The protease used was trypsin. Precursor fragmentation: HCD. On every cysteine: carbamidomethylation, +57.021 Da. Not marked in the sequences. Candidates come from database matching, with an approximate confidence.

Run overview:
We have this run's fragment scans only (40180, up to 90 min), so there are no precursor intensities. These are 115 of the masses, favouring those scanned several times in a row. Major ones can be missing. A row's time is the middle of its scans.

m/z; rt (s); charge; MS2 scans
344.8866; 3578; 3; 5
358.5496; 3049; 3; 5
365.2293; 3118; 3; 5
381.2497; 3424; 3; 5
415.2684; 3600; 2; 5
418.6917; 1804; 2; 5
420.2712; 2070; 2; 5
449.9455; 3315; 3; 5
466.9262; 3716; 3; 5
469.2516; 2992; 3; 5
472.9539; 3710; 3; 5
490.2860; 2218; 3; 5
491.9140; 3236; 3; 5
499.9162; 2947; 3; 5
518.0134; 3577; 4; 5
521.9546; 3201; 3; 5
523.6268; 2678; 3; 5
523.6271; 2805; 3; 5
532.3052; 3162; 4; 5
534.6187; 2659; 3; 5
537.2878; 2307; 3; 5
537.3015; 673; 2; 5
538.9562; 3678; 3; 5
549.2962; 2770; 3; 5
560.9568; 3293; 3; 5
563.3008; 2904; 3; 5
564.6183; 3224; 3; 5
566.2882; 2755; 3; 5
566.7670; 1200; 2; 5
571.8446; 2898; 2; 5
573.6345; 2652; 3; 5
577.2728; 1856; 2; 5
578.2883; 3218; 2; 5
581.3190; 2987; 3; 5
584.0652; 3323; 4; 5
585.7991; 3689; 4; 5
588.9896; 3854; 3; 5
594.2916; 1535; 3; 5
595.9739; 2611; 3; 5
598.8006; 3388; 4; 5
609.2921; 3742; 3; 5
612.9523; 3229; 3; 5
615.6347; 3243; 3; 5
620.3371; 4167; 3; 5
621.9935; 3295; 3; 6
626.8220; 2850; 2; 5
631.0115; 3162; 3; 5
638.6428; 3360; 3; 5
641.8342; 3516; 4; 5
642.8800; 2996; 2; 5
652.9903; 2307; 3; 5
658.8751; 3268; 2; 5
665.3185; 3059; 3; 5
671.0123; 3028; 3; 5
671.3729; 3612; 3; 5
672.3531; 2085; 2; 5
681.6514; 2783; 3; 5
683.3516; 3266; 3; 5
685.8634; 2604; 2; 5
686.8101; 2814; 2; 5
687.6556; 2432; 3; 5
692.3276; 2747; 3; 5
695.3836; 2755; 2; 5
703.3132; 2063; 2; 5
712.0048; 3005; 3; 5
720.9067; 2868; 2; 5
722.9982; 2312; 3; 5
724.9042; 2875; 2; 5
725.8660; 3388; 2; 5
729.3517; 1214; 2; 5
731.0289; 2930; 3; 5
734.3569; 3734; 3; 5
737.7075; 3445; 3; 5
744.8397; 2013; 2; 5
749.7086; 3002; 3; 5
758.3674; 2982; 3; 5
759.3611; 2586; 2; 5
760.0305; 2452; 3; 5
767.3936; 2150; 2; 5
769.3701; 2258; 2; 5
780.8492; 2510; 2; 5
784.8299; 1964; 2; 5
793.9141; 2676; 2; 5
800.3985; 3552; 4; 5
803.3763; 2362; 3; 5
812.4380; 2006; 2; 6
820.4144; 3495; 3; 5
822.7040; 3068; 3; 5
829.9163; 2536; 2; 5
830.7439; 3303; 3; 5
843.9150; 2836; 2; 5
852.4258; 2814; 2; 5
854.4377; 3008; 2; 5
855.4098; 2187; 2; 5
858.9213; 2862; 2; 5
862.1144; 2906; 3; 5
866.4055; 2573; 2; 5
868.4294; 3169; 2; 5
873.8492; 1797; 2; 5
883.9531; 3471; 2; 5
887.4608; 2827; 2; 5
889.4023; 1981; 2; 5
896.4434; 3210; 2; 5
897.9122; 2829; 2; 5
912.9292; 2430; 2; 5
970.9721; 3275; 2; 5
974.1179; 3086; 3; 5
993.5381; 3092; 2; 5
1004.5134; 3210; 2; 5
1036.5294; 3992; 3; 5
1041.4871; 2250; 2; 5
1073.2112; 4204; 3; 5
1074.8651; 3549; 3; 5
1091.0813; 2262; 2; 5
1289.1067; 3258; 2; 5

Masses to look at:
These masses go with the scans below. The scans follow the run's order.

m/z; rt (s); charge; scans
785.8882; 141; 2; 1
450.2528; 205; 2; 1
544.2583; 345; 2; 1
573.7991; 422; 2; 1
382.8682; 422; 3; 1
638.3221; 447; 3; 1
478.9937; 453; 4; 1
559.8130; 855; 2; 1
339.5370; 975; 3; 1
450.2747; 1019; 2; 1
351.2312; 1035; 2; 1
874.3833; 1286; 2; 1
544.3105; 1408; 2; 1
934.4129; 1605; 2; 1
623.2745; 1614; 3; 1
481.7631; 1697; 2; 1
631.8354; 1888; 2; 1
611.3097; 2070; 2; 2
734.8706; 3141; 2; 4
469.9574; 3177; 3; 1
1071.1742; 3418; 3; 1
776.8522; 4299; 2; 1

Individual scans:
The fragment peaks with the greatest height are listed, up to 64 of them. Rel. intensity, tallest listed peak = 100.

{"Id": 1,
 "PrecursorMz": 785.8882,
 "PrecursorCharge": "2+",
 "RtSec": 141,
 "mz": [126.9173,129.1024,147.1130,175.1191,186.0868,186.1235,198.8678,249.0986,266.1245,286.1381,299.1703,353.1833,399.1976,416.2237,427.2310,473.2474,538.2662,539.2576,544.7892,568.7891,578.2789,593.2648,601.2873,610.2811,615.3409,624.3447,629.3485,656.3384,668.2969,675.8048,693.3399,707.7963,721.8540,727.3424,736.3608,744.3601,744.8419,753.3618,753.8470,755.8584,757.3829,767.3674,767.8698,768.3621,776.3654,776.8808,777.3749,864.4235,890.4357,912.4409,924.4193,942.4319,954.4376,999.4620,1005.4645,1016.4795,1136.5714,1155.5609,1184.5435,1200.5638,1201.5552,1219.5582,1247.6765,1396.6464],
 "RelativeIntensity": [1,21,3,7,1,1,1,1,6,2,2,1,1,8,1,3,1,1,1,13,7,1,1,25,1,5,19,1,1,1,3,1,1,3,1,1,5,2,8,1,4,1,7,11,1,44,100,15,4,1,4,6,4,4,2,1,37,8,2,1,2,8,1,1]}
Interpretation: QGLAGQSGQDGRP[Oxidation]GAR
Conf.: fair
Peak assignments: 777.3749 -> parent-NH3++, 776.8808 -> parent-H2O++, 629.3485 -> y6, 1155.5609 -> b12, 416.2237 -> y4, 578.2789 -> b12++, 175.1191 -> y1, 942.4319 -> b10, 924.4193 -> b10-H2O, 999.4620 -> b11, 693.3399 -> y14++, 727.3424 -> y7-NH3, 299.1703 -> b3, 1184.5435 -> y12-NH3, 1201.5552 -> y12, 1396.6464 -> b15, 721.8540 -> y15++, 353.1833 -> b4-NH3, 427.2310 -> b5, 744.3601 -> y7, 538.2662 -> b6-NH3, 912.4409 -> y9-NH3, 186.0868 -> b2, 1016.4795 -> y10, 601.2873 -> y12++, 399.1976 -> y4-NH3

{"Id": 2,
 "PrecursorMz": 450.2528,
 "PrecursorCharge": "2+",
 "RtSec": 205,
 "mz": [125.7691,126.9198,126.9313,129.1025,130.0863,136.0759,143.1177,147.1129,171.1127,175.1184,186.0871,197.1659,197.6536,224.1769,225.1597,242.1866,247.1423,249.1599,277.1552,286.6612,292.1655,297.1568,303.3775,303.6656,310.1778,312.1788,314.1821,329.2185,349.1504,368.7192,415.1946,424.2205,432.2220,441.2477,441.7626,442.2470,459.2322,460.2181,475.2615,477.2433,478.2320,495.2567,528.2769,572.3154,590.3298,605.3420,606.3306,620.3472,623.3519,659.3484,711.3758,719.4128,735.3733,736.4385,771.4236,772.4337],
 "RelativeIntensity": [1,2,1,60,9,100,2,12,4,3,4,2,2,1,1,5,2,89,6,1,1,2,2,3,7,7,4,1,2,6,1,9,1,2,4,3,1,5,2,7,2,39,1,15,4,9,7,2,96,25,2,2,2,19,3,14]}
Interpretation: YIKANYK
Conf.: firm
Peak assignments: 136.0759 -> Imm-Y, 623.3519 -> y5, 249.1599 -> a2, 129.1025 -> y1-H2O, 495.2567 -> y4, 736.4385 -> y6, 572.3154 -> b5-H2O, 147.1129 -> y1, 424.2205 -> y3, 130.0863 -> y1-NH3, 312.1788 -> y5++, 477.2433 -> y4-H2O, 606.3306 -> y5-NH3, 310.1778 -> y2, 368.7192 -> y6++, 277.1552 -> b2, 242.1866 -> IK internal, 590.3298 -> b5, 314.1821 -> KAN internal, 186.0871 -> AN internal, 303.6656 -> y5-NH3++, 349.1504 -> ANY internal, 441.2477 -> parent-H2O++, 478.2320 -> y4-NH3, 719.4128 -> y6-NH3, 286.6612 -> b5-H2O++, 292.1655 -> y2-H2O

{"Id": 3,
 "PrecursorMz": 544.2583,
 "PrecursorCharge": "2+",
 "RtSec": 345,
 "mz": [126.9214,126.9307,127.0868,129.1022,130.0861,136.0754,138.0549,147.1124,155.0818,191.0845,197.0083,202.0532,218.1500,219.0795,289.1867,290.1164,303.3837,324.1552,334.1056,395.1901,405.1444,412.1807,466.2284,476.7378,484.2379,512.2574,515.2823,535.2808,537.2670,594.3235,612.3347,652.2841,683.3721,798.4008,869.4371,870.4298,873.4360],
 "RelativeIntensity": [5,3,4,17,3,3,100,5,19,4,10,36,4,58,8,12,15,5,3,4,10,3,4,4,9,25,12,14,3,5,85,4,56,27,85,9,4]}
Interpretation: AM[Oxidation]ADAPPEAAK
Conf.: firm
Peak assignments: 612.3347 -> y6, 869.4371 -> y9, 219.0795 -> b2, 683.3721 -> y7, 798.4008 -> y8, 512.2574 -> parent-CH4SO++, 155.0818 -> b2-CH4SO, 129.1022 -> y1-H2O, 515.2823 -> y5, 290.1164 -> b3, 405.1444 -> b4, 289.1867 -> y3, 324.1552 -> PPE internal, 594.3235 -> y6-H2O, 147.1124 -> y1, 395.1901 -> APPE internal, 191.0845 -> a2, 218.1500 -> y2, 466.2284 -> PPEAA internal, 412.1807 -> b5-CH4SO, 334.1056 -> M[Oxidation]AD internal, 130.0861 -> y1-NH3

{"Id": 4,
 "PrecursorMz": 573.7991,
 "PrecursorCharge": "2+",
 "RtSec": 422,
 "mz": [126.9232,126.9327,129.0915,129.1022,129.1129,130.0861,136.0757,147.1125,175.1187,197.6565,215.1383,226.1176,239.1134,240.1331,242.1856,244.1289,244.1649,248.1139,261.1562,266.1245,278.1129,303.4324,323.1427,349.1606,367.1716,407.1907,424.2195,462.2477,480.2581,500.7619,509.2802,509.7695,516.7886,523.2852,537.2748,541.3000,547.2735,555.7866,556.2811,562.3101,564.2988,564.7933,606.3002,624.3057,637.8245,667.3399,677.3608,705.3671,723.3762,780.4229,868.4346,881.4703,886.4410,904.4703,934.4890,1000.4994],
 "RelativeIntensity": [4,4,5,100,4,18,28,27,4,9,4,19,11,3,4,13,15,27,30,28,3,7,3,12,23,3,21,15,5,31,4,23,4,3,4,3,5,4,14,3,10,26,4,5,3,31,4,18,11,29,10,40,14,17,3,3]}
Interpretation: GAHTIGSVYNK
Conf.: firm
Peak assignments: 129.1022 -> y1-H2O, 881.4703 -> y8, 500.7619 -> y9-H2O++, 667.3399 -> y6, 261.1562 -> y2, 780.4229 -> y7, 266.1245 -> b3, 136.0757 -> Imm-Y, 248.1139 -> b3-H2O, 147.1125 -> y1, 564.7933 -> parent-H2O++, 509.7695 -> y9++, 367.1716 -> b4, 424.2195 -> y3, 130.0861 -> y1-NH3, 705.3671 -> b8-H2O, 462.2477 -> b5-H2O, 886.4410 -> b9, 244.1289 -> y2-NH3, 349.1606 -> b4-H2O, 239.1134 -> HT internal, 723.3762 -> b8, 868.4346 -> b9-H2O, 624.3057 -> b7, 480.2581 -> b5, 606.3002 -> b7-H2O, 215.1383 -> TI internal, 537.2748 -> b6, 509.2802 -> a6, 278.1129 -> YN internal, 523.2852 -> y4, 407.1907 -> y3-NH3

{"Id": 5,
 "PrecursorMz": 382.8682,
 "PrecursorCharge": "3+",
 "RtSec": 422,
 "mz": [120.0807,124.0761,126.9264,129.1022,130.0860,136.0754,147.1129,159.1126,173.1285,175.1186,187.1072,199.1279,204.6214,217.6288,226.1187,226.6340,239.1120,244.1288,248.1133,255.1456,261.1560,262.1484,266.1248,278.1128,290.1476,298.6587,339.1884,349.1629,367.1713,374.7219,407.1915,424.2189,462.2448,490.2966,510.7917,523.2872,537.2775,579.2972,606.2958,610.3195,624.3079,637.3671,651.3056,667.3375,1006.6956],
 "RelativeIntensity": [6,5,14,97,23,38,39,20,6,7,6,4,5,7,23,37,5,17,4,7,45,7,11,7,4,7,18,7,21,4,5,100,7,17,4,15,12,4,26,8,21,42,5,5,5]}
The same neutral mass as scan 4, in a different charge state and at about the same time. The peaks in common include that scan's b4, b6, b7, y1, y2, y3, y4 and y6.
Interpretation: GAHTIGSVYNK
Conf.: firm
Peak assignments: 424.2189 -> y3, 129.1022 -> y1-H2O, 261.1560 -> y2, 147.1129 -> y1, 136.0754 -> Imm-Y, 606.2958 -> b7-H2O, 130.0860 -> y1-NH3, 624.3079 -> b7, 367.1713 -> b4, 159.1126 -> SV-CO internal, 244.1288 -> y2-NH3, 523.2872 -> y4, 537.2775 -> b6, 266.1248 -> b3, 610.3195 -> y5, 349.1629 -> b4-H2O, 462.2448 -> b5-H2O, 262.1484 -> y4++, 278.1128 -> YN internal, 187.1072 -> SV internal, 407.1915 -> y3-NH3, 667.3375 -> y6, 239.1120 -> HT internal, 248.1133 -> b3-H2O

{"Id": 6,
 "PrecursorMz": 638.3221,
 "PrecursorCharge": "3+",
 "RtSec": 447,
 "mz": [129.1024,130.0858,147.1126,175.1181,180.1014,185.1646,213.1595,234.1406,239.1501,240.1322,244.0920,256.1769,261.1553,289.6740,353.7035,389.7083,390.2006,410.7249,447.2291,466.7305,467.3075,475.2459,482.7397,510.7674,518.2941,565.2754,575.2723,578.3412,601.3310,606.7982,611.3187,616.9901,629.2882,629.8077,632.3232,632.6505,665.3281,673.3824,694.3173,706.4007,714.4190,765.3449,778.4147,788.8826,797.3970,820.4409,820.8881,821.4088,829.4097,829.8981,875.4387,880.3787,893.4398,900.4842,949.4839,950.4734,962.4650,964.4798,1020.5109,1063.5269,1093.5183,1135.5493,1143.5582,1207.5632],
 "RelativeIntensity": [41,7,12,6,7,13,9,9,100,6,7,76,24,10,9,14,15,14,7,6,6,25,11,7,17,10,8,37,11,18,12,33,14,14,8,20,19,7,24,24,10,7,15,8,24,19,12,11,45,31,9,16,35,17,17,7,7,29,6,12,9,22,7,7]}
Interpretation: VRPPQQNEADLM[Oxidation]KEGGK
Conf.: firm
Peak assignments: 239.1501 -> b2-NH3, 256.1769 -> b2, 129.1024 -> y1-H2O, 578.3412 -> b5, 893.4398 -> y8, 616.9901 -> parent-CH4SO+++, 964.4798 -> y9, 475.2459 -> b8++, 706.4007 -> b6, 261.1553 -> y3, 694.3173 -> PPQQNE internal, 1135.5493 -> b10, 632.6505 -> parent-NH3+++, 820.4409 -> b7, 665.3281 -> y6, 900.4842 -> y9-CH4SO, 518.2941 -> y5, 949.4839 -> b8, 778.4147 -> y7, 390.2006 -> y4, 389.7083 -> y7++, 410.7249 -> b7++, 147.1126 -> y1, 820.8881 -> y15-NH3++, 601.3310 -> y6-CH4SO, 482.7397 -> y9++, 714.4190 -> y7-CH4SO, 289.6740 -> b5++, 565.2754 -> PPQQN internal, 875.4387 -> y8-H2O, 353.7035 -> b6++, 1093.5183 -> y10, 632.3232 -> parent-H2O+++, 447.2291 -> y8++, 510.7674 -> b9++, 244.0920 -> NE internal, 130.0858 -> y1-NH3, 1207.5632 -> y11, 1143.5582 -> y11-CH4SO, 466.7305 -> b8-NH3++

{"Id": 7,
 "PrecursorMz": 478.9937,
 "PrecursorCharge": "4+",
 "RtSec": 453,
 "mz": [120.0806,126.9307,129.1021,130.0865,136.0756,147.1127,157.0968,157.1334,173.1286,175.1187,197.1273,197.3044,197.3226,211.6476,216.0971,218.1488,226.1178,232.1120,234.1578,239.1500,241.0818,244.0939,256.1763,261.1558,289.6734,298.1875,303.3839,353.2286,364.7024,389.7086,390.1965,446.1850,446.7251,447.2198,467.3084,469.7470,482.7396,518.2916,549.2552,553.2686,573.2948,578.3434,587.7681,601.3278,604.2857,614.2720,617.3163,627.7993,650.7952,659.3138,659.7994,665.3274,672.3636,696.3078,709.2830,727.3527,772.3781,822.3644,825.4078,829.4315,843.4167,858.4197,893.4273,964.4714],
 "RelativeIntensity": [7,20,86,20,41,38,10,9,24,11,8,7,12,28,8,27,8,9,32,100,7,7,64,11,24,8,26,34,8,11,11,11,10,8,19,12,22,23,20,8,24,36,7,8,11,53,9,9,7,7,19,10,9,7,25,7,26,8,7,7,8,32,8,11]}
The same neutral mass as scan 6, at another charge and at about the same time. Shared peaks include scan 6's y4, y5, y6, y7++, y8, y8++, y9 and y9++.
Interpretation: VRPPQQNEADLM[Oxidation]KEGGK
Conf.: firm
Peak assignments: 239.1500 -> b2-NH3, 129.1021 -> y1-H2O, 256.1763 -> b2, 147.1127 -> y1, 578.3434 -> b5, 353.2286 -> b3, 289.6734 -> b5++, 518.2916 -> y5, 482.7396 -> y9++, 130.0865 -> y1-NH3, 659.7994 -> y12-NH3++, 389.7086 -> y7++, 261.1558 -> y3, 604.2857 -> y11++, 390.1965 -> y4, 964.4714 -> y9, 665.3274 -> y6, 553.2686 -> y15+++, 216.0971 -> NE-CO internal, 447.2198 -> y8++, 893.4273 -> y8, 226.1178 -> PQ internal, 601.3278 -> y6-CH4SO, 120.0806 -> b2-NH3++, 659.3138 -> y12-H2O++, 244.0939 -> NE internal

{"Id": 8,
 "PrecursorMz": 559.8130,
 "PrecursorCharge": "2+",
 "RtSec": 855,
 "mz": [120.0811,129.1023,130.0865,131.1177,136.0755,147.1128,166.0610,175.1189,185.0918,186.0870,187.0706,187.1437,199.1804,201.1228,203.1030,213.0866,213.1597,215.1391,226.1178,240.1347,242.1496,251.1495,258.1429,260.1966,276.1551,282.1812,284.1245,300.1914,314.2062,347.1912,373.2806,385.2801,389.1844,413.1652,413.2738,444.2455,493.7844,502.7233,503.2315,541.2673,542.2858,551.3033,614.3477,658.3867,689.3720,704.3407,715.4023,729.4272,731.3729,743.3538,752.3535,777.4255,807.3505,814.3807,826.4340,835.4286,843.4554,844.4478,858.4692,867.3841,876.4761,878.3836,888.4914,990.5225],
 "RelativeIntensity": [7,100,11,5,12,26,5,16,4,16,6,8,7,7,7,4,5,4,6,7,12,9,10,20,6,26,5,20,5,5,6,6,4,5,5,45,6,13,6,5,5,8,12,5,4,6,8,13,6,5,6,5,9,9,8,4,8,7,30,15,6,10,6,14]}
Interpretation: KFQTPELQK
Conf.: firm
Peak assignments: 129.1023 -> y1-H2O, 147.1128 -> y1, 990.5225 -> y8, 614.3477 -> y5, 130.0865 -> y1-NH3, 258.1429 -> y2-NH3, 843.4554 -> y7, 551.3033 -> parent-NH3++, 715.4023 -> y6, 826.4340 -> b7-H2O, 844.4478 -> b7, 120.0811 -> Imm-F, 731.3729 -> b6

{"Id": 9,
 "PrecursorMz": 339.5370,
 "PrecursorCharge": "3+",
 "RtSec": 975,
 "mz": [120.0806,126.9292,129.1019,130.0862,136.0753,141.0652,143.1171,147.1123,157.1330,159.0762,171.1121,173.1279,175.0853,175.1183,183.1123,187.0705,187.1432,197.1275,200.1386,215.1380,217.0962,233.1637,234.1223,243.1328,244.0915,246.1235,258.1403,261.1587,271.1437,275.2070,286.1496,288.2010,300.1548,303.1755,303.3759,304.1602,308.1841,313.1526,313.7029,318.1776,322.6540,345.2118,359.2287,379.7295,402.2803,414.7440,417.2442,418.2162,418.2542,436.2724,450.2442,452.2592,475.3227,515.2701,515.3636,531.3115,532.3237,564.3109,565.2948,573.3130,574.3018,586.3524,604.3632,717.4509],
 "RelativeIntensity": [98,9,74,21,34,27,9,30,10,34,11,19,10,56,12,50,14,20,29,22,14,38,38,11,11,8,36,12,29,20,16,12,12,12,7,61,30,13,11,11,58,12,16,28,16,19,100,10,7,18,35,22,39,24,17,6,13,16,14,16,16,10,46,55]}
Interpretation: LGELESLKK
Conf.: firm
Peak assignments: 129.1019 -> y1-H2O, 717.4509 -> y6, 604.3632 -> y5, 475.3227 -> y4, 147.1123 -> y1, 452.2592 -> y8++, 130.0862 -> y1-NH3, 275.2070 -> y2, 414.7440 -> y7-H2O++, 359.2287 -> y6++, 300.1548 -> b3, 171.1121 -> b2, 586.3524 -> y5-H2O, 143.1171 -> a2

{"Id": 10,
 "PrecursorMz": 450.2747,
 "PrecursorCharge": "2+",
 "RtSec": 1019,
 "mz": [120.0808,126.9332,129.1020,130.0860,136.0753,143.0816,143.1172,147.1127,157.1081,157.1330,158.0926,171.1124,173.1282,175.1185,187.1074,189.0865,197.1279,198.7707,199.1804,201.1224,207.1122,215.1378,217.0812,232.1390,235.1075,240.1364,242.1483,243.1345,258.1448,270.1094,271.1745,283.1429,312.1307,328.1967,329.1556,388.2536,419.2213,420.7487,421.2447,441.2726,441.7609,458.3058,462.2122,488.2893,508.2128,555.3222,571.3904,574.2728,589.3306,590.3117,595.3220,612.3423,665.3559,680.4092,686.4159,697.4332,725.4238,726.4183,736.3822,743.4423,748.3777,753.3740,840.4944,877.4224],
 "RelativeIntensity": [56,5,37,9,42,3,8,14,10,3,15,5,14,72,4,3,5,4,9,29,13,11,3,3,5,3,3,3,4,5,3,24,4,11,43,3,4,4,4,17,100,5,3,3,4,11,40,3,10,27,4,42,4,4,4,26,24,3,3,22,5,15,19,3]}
Interpretation: RGDIIGIR
Conf.: firm
Peak assignments: 441.7609 -> parent-NH3++, 175.1185 -> y1, 329.1556 -> b3, 612.3423 -> b6, 571.3904 -> y5, 697.4332 -> a7, 725.4238 -> b7, 743.4423 -> y7, 158.0926 -> y1-NH3, 555.3222 -> b5, 328.1967 -> y3-NH3, 157.1081 -> y1-H2O, 143.1172 -> IG-CO internal, 171.1124 -> IG internal, 458.3058 -> y4, 686.4159 -> y6, 595.3220 -> b6-NH3, 312.1307 -> b3-NH3, 271.1745 -> y2-NH3

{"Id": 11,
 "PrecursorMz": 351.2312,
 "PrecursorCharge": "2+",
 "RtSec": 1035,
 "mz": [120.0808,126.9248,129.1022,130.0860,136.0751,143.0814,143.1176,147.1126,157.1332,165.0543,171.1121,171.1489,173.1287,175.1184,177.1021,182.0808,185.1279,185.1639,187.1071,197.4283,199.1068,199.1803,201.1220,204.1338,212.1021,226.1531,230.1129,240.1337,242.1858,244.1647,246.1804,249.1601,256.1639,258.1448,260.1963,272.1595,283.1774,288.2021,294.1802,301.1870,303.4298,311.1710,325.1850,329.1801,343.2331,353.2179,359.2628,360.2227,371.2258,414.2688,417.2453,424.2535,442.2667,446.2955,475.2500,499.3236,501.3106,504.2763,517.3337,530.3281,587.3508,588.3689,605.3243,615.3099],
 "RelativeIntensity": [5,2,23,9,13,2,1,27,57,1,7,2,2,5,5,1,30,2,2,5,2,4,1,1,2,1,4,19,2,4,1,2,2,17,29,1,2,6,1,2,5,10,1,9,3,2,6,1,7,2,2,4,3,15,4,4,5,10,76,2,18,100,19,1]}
Interpretation: LAASVLK
Conf.: good
Peak assignments: 588.3689 -> y6, 517.3337 -> y5, 157.1332 -> a2, 185.1279 -> b2, 260.1963 -> y2, 147.1126 -> y1, 129.1022 -> y1-H2O, 240.1337 -> ASV-H2O internal, 258.1448 -> ASV internal, 446.2955 -> y4, 130.0860 -> y1-NH3, 329.1801 -> AASV internal, 371.2258 -> ASVL internal, 359.2628 -> y3, 499.3236 -> y5-H2O, 424.2535 -> b5-H2O, 230.1129 -> AAS internal, 442.2667 -> b5, 242.1858 -> y2-H2O, 212.1021 -> AAS-H2O internal, 414.2688 -> a5, 256.1639 -> b3, 187.1071 -> SV internal, 143.0814 -> AA internal, 325.1850 -> b4-H2O

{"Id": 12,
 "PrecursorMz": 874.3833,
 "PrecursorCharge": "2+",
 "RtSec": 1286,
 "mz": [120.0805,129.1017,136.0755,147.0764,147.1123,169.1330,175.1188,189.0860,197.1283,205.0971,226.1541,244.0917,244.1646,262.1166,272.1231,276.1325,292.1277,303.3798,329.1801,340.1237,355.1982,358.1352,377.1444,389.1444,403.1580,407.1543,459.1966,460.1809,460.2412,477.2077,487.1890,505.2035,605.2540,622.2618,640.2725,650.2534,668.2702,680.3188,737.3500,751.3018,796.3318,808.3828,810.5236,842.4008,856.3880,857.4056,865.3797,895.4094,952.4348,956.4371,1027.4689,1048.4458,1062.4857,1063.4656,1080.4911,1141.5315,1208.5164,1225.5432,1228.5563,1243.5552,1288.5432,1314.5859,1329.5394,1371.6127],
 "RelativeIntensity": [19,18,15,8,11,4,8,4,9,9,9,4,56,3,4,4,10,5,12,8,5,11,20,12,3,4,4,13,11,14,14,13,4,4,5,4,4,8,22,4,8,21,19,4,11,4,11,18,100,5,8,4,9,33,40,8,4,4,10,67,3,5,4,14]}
Interpretation: FGGDGAYQGSAGGYSEPK
Conf.: firm
Peak assignments: 952.4348 -> y10, 1243.5552 -> y12, 244.1646 -> y2, 1080.4911 -> y11, 1063.4656 -> y11-NH3, 737.3500 -> y7, 808.3828 -> y8, 377.1444 -> b4, 120.0805 -> Imm-F, 129.1017 -> y1-H2O, 895.4094 -> y9, 136.0755 -> Imm-Y, 487.1890 -> b6-H2O, 1371.6127 -> y14, 477.2077 -> a6, 505.2035 -> b6, 147.1123 -> y1, 460.2412 -> y4, 865.3797 -> parent-H2O++, 292.1277 -> YQ internal, 226.1541 -> y2-H2O, 1062.4857 -> y11-H2O, 205.0971 -> b2, 680.3188 -> y6, 796.3318 -> b8, 1314.5859 -> y13, 355.1982 -> y3-H2O, 640.2725 -> a7, 244.0917 -> DGA internal, 650.2534 -> b7-H2O, 668.2702 -> b7, 407.1543 -> DGAY internal, 1225.5432 -> y12-H2O, 262.1166 -> b3

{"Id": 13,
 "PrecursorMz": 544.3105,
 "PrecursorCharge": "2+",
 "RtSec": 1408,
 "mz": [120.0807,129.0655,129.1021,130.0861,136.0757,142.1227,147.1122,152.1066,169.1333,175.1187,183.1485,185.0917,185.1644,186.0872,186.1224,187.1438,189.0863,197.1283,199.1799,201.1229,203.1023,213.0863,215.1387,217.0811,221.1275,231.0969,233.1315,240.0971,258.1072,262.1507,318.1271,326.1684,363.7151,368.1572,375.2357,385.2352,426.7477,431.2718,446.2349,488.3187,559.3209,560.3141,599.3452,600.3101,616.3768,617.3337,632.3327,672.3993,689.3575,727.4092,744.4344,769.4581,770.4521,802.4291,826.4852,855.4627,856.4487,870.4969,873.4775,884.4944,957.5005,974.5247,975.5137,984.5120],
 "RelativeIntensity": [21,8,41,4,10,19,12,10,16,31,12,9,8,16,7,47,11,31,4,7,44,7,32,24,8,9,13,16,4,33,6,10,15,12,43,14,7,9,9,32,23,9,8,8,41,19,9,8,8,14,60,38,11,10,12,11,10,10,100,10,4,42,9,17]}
Interpretation: LTEQQILSR
Conf.: firm
Peak assignments: 873.4775 -> y7, 744.4344 -> y6, 187.1438 -> a2, 203.1023 -> TE-CO internal, 375.2357 -> y3, 974.5247 -> y8, 616.3768 -> y5, 262.1507 -> y2, 215.1387 -> b2, 488.3187 -> y4, 197.1283 -> b2-H2O, 175.1187 -> y1, 240.0971 -> EQ-H2O internal, 363.7151 -> y6-H2O++, 727.4092 -> y6-NH3, 855.4627 -> y7-H2O, 326.1684 -> b3-H2O, 856.4487 -> y7-NH3, 231.0969 -> TE internal, 599.3452 -> y5-NH3, 213.0863 -> TE-H2O internal, 201.1229 -> LS internal, 258.1072 -> EQ internal, 957.5005 -> y8-NH3

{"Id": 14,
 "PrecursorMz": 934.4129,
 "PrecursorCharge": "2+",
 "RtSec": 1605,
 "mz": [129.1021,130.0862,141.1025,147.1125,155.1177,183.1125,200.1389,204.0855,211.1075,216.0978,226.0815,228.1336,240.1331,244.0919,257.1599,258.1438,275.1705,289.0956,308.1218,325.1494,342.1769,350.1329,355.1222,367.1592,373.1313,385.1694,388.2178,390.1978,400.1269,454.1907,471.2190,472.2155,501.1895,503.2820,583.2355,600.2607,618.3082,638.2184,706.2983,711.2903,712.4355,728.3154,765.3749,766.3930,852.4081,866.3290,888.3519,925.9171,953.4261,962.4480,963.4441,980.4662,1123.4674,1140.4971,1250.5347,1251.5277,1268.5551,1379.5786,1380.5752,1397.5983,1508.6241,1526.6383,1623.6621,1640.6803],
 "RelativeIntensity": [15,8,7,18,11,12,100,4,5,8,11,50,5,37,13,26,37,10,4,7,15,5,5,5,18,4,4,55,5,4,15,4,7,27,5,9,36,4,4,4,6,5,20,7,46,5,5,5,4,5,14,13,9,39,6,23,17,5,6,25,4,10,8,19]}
Interpretation: NINEEQCQSFDIDQK
Conf.: firm
Peak assignments: 200.1389 -> a2, 390.1978 -> y3, 228.1336 -> b2, 852.4081 -> y7, 1140.4971 -> y9, 275.1705 -> y2, 244.0919 -> NE internal, 618.3082 -> y5, 503.2820 -> y4, 258.1438 -> y2-NH3, 1397.5983 -> y11, 1251.5277 -> y10-NH3, 765.3749 -> y6, 1640.6803 -> y13, 147.1125 -> y1, 1268.5551 -> y10, 342.1769 -> b3, 471.2190 -> b4, 129.1021 -> y1-H2O, 963.4441 -> y8-NH3, 980.4662 -> y8, 257.1599 -> y2-H2O, 226.0815 -> NE-H2O internal, 1526.6383 -> y12, 289.0956 -> QC internal, 1123.4674 -> y9-NH3, 600.2607 -> b5, 130.0862 -> y1-NH3, 216.0978 -> QS internal, 1623.6621 -> y13-NH3, 501.1895 -> NEEQ internal, 325.1494 -> b3-NH3, 1380.5752 -> y11-NH3, 962.4480 -> y8-H2O, 211.1075 -> b2-NH3, 583.2355 -> b5-NH3, 728.3154 -> b6, 350.1329 -> SFD internal, 888.3519 -> b7, 1379.5786 -> y11-H2O, 1508.6241 -> y12-H2O, 454.1907 -> b4-NH3, 711.2903 -> b6-NH3

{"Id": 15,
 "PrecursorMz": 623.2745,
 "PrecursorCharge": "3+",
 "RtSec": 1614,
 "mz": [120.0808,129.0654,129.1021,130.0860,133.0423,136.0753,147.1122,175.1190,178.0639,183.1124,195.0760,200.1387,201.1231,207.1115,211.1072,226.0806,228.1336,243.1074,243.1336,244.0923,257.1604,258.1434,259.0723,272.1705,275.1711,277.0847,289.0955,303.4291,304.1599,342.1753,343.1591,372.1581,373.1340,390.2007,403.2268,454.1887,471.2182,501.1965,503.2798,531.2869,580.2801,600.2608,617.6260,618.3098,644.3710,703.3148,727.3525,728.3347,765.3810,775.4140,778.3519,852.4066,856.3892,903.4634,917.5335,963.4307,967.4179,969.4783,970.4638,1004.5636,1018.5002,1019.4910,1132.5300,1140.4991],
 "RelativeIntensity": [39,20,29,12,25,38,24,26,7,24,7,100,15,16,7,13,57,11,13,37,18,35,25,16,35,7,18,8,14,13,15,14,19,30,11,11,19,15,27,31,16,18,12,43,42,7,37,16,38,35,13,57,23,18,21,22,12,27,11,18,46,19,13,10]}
Same neutral mass as scan 14, in a different charge state and at about the same time. Shared peaks include scan 14's y1, y2, y3, y4, y5, y6, y7 and y9.
Interpretation: NINEEQCQSFDIDQK
Conf.: firm
Peak assignments: 200.1387 -> a2, 852.4066 -> y7, 228.1336 -> b2, 618.3098 -> y5, 120.0808 -> Imm-F, 765.3810 -> y6, 244.0923 -> NE internal, 275.1711 -> y2, 258.1434 -> y2-NH3, 390.2007 -> y3, 129.1021 -> y1-H2O, 503.2798 -> y4, 133.0423 -> Imm-C(cam), 147.1122 -> y1, 963.4307 -> y8-NH3, 373.1340 -> NEE internal, 471.2182 -> b4, 257.1604 -> y2-H2O, 289.0955 -> QC internal, 600.2608 -> b5, 501.1965 -> NEEQ internal, 342.1753 -> b3, 226.0806 -> NE-H2O internal, 130.0860 -> y1-NH3, 454.1887 -> b4-NH3, 1140.4991 -> y9, 211.1072 -> b2-NH3
Another precursor seems to contribute: LNDQMIQVER/2 at m/z 623.32, with 175.1190 -> y1, 304.1599 -> y2, 343.1591 -> b3, 403.2268 -> y3, 531.2869 -> y4, 644.3710 -> y5, 775.4140 -> y6, 903.4634 -> y7, 1018.5002 -> y8

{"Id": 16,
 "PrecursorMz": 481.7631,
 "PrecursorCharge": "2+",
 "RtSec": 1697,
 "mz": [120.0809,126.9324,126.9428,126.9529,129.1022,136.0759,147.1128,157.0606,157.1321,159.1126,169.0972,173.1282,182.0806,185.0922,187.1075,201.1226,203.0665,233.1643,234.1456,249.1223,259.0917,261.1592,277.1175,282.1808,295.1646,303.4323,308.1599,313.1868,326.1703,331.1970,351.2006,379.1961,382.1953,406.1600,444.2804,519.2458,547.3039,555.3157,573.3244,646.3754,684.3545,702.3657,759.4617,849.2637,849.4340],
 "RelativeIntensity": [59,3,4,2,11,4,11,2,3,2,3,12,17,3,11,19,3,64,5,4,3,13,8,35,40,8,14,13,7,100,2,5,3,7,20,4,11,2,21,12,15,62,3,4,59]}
Interpretation: IFEELPSK
Conf.: firm
Peak assignments: 331.1970 -> y3, 233.1643 -> a2, 702.3657 -> y6, 120.0809 -> Imm-F, 849.4340 -> y7, 573.3244 -> y5, 444.2804 -> y4, 684.3545 -> y6-H2O, 313.1868 -> y3-H2O, 261.1592 -> b2, 129.1022 -> y1-H2O, 147.1128 -> y1, 277.1175 -> FE internal, 406.1600 -> FEE internal, 234.1456 -> y2, 519.2458 -> b4, 249.1223 -> FE-CO internal, 259.0917 -> EE internal, 185.0922 -> PS internal, 555.3157 -> y5-H2O

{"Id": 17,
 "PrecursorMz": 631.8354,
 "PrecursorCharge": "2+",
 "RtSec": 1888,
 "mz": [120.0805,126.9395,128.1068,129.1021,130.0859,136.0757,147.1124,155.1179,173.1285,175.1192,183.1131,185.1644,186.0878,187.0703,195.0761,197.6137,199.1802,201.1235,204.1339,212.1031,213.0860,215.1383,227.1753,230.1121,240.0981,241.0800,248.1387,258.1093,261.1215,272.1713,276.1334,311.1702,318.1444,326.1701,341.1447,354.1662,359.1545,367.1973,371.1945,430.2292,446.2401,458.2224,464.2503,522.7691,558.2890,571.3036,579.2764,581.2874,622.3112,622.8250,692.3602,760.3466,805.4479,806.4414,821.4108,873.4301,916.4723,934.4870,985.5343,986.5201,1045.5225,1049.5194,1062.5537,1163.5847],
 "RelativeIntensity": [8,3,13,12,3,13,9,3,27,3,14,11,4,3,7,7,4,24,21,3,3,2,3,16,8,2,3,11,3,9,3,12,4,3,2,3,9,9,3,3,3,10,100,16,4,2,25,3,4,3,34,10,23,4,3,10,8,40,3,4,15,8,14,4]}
Interpretation: VTQEILDPYGK
Conf.: firm
Peak assignments: 464.2503 -> y4, 934.4870 -> y8, 692.3602 -> y6, 173.1285 -> a2, 579.2764 -> y5, 201.1235 -> b2, 805.4479 -> y7, 204.1339 -> y2, 230.1121 -> TQ internal, 522.7691 -> y9-H2O++, 1045.5225 -> y9-NH3, 1062.5537 -> y9, 183.1131 -> b2-H2O, 136.0757 -> Imm-Y, 129.1021 -> y1-H2O, 311.1702 -> b3-H2O, 258.1093 -> QE internal, 458.2224 -> b4, 367.1973 -> y3, 359.1545 -> TQE internal, 147.1124 -> y1, 240.0981 -> QE-H2O internal, 916.4723 -> y8-H2O, 1163.5847 -> y10, 318.1444 -> PYG internal, 199.1802 -> IL-CO internal, 130.0859 -> y1-NH3, 212.1031 -> TQ-H2O internal, 446.2401 -> y4-H2O, 371.1945 -> QEI internal, 213.0860 -> DP internal, 622.8250 -> parent-H2O++, 261.1215 -> PY internal, 227.1753 -> IL internal, 326.1701 -> LDP internal, 430.2292 -> a4, 571.3036 -> b5, 341.1447 -> TQE-H2O internal

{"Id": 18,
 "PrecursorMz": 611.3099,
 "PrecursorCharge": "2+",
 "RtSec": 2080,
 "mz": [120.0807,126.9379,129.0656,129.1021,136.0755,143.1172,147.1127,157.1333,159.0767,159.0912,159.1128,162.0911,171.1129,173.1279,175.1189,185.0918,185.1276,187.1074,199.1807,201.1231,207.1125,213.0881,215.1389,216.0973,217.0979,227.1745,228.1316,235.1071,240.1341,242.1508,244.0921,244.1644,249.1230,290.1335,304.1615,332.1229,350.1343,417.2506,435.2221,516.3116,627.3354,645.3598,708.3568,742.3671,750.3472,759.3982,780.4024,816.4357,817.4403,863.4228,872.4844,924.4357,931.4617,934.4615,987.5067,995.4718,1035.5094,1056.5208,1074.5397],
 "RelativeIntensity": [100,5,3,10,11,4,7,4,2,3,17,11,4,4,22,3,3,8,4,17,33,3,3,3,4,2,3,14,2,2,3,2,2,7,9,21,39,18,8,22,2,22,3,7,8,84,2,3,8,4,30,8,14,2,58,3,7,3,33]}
Interpretation: FSDINEVIER
Conf.: firm
Peak assignments: 120.0807 -> Imm-F, 759.3982 -> y6, 987.5067 -> y8, 350.1343 -> b3, 1074.5397 -> y9, 207.1125 -> a2, 872.4844 -> y7, 516.3116 -> y4, 645.3598 -> y5, 175.1189 -> y1, 332.1229 -> b3-H2O, 417.2506 -> y3, 235.1071 -> b2, 304.1615 -> y2, 742.3671 -> y6-NH3, 217.0979 -> b2-H2O, 216.0973 -> NE-CO internal, 244.0921 -> NE internal, 1056.5208 -> y9-H2O

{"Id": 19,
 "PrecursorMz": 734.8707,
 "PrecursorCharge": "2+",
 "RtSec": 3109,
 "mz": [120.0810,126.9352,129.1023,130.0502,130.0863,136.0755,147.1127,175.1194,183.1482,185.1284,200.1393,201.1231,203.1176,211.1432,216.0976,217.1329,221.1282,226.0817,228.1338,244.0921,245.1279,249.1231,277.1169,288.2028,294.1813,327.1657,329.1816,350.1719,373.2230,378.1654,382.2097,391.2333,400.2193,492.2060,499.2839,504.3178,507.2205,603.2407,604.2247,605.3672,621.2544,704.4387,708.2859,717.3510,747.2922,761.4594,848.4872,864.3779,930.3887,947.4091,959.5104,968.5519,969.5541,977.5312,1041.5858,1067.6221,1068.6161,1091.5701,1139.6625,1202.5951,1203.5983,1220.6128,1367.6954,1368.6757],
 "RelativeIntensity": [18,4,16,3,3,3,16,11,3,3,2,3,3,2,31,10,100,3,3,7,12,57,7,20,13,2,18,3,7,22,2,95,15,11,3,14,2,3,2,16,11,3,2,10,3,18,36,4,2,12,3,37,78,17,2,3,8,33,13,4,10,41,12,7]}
Interpretation: no confident match

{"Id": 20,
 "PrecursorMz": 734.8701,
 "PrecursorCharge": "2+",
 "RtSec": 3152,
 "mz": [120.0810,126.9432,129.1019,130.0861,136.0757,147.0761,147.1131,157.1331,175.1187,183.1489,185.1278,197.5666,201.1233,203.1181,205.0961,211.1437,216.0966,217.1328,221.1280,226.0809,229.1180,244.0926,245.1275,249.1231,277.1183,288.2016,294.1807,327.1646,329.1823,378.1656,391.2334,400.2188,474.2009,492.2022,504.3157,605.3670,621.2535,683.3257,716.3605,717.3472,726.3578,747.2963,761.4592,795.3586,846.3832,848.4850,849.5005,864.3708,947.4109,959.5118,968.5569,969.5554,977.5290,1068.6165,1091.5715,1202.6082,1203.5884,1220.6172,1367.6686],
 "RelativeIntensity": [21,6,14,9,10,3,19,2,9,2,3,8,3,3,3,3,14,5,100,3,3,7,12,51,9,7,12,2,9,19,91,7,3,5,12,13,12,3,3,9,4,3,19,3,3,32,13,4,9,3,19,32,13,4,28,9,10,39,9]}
Interpretation: no confident match

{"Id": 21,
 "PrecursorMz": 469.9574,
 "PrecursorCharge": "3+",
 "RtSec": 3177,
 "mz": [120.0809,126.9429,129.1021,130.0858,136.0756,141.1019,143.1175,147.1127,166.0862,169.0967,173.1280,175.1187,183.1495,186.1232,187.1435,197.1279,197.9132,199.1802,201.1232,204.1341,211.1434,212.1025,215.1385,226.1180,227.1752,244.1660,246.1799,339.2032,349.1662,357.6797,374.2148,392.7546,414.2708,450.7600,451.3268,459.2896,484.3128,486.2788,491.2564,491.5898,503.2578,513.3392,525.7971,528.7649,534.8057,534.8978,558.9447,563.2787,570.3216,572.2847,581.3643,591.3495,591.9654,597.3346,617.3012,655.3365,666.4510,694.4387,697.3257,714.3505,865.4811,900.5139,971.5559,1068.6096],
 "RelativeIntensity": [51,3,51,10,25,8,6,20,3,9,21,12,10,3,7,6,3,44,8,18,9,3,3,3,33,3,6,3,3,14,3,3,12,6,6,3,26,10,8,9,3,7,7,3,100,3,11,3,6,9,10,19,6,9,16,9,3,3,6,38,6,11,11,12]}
Interpretation: ILIPAGSKDVPIGK
Conf.: firm
Peak assignments: 534.8057 -> y11++, 129.1021 -> y1-H2O, 199.1802 -> a2, 227.1752 -> b2, 147.1127 -> y1, 591.3495 -> y12++, 204.1341 -> y2, 1068.6096 -> y11, 414.2708 -> y4, 971.5559 -> y10, 900.5139 -> y9, 486.2788 -> y10++, 130.0858 -> y1-NH3, 513.3392 -> y5, 525.7971 -> y11-H2O++, 450.7600 -> y9++, 186.1232 -> y2-H2O, 226.1180 -> PAG internal, 339.2032 -> IPAG internal

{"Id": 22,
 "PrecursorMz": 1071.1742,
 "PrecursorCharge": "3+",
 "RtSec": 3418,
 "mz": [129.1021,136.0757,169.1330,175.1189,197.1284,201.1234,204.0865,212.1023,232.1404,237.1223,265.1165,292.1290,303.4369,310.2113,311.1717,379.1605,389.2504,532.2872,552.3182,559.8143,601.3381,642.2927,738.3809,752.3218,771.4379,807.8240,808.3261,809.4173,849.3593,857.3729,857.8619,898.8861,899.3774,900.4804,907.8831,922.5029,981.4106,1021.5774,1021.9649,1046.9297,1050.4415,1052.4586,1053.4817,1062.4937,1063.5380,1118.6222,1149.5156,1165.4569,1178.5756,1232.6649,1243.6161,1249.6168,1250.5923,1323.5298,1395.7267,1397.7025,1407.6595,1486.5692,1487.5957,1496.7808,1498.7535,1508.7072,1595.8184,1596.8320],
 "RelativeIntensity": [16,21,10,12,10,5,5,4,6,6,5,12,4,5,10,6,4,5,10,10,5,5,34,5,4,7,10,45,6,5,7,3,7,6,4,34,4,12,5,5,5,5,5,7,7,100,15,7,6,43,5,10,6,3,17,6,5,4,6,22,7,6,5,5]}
Interpretation: unidentified

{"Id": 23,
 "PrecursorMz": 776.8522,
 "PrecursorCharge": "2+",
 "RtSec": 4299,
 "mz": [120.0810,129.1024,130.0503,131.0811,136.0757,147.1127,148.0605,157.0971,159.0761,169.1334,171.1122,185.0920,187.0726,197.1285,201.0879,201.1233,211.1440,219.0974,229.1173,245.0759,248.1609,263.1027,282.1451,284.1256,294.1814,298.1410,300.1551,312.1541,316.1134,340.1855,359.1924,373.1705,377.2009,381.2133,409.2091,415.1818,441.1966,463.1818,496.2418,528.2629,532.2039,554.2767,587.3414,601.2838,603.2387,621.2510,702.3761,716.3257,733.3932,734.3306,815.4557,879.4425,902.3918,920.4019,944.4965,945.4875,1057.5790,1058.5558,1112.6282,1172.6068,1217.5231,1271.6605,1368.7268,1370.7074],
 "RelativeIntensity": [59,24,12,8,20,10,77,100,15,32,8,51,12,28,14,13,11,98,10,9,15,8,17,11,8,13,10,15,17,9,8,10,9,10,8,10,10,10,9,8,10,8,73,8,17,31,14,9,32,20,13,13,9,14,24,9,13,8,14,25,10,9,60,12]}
Interpretation: SAFDEAIGELDSVAE
Conf.: good
Peak assignments: 219.0974 -> y2, 148.0605 -> y1, 120.0810 -> Imm-F, 621.2510 -> b6, 734.3306 -> b7, 316.1134 -> DEA internal, 603.2387 -> b6-H2O, 159.0761 -> b2, 920.4019 -> b9, 201.0879 -> y2-H2O, 130.0503 -> y1-H2O, 532.2039 -> b5-H2O, 300.1551 -> y3-H2O, 1217.5231 -> b12-H2O, 415.1818 -> GELD internal, 373.1705 -> DSVA internal, 463.1818 -> AFDE internal, 716.3257 -> b7-H2O, 902.3918 -> b9-H2O, 131.0811 -> a2

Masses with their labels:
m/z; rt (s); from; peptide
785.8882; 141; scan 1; QGLAGQSGQDGRP[Oxidation]GAR (uncertain)
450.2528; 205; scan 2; YIKANYK
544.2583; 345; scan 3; AM[Oxidation]ADAPPEAAK
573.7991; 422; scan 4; GAHTIGSVYNK
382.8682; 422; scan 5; GAHTIGSVYNK
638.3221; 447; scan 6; VRPPQQNEADLM[Oxidation]KEGGK
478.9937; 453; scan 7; VRPPQQNEADLM[Oxidation]KEGGK
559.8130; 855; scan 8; KFQTPELQK
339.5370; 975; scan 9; LGELESLKK
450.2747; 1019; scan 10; RGDIIGIR
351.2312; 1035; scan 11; LAASVLK
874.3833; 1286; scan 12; FGGDGAYQGSAGGYSEPK
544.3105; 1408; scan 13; LTEQQILSR
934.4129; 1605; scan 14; NINEEQCQSFDIDQK
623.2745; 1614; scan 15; NINEEQCQSFDIDQK
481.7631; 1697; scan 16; IFEELPSK
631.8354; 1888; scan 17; VTQEILDPYGK
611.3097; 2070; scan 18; FSDINEVIER
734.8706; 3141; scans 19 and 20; no label
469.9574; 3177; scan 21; ILIPAGSKDVPIGK
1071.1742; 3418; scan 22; no label
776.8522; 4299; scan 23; SAFDEAIGELDSVAE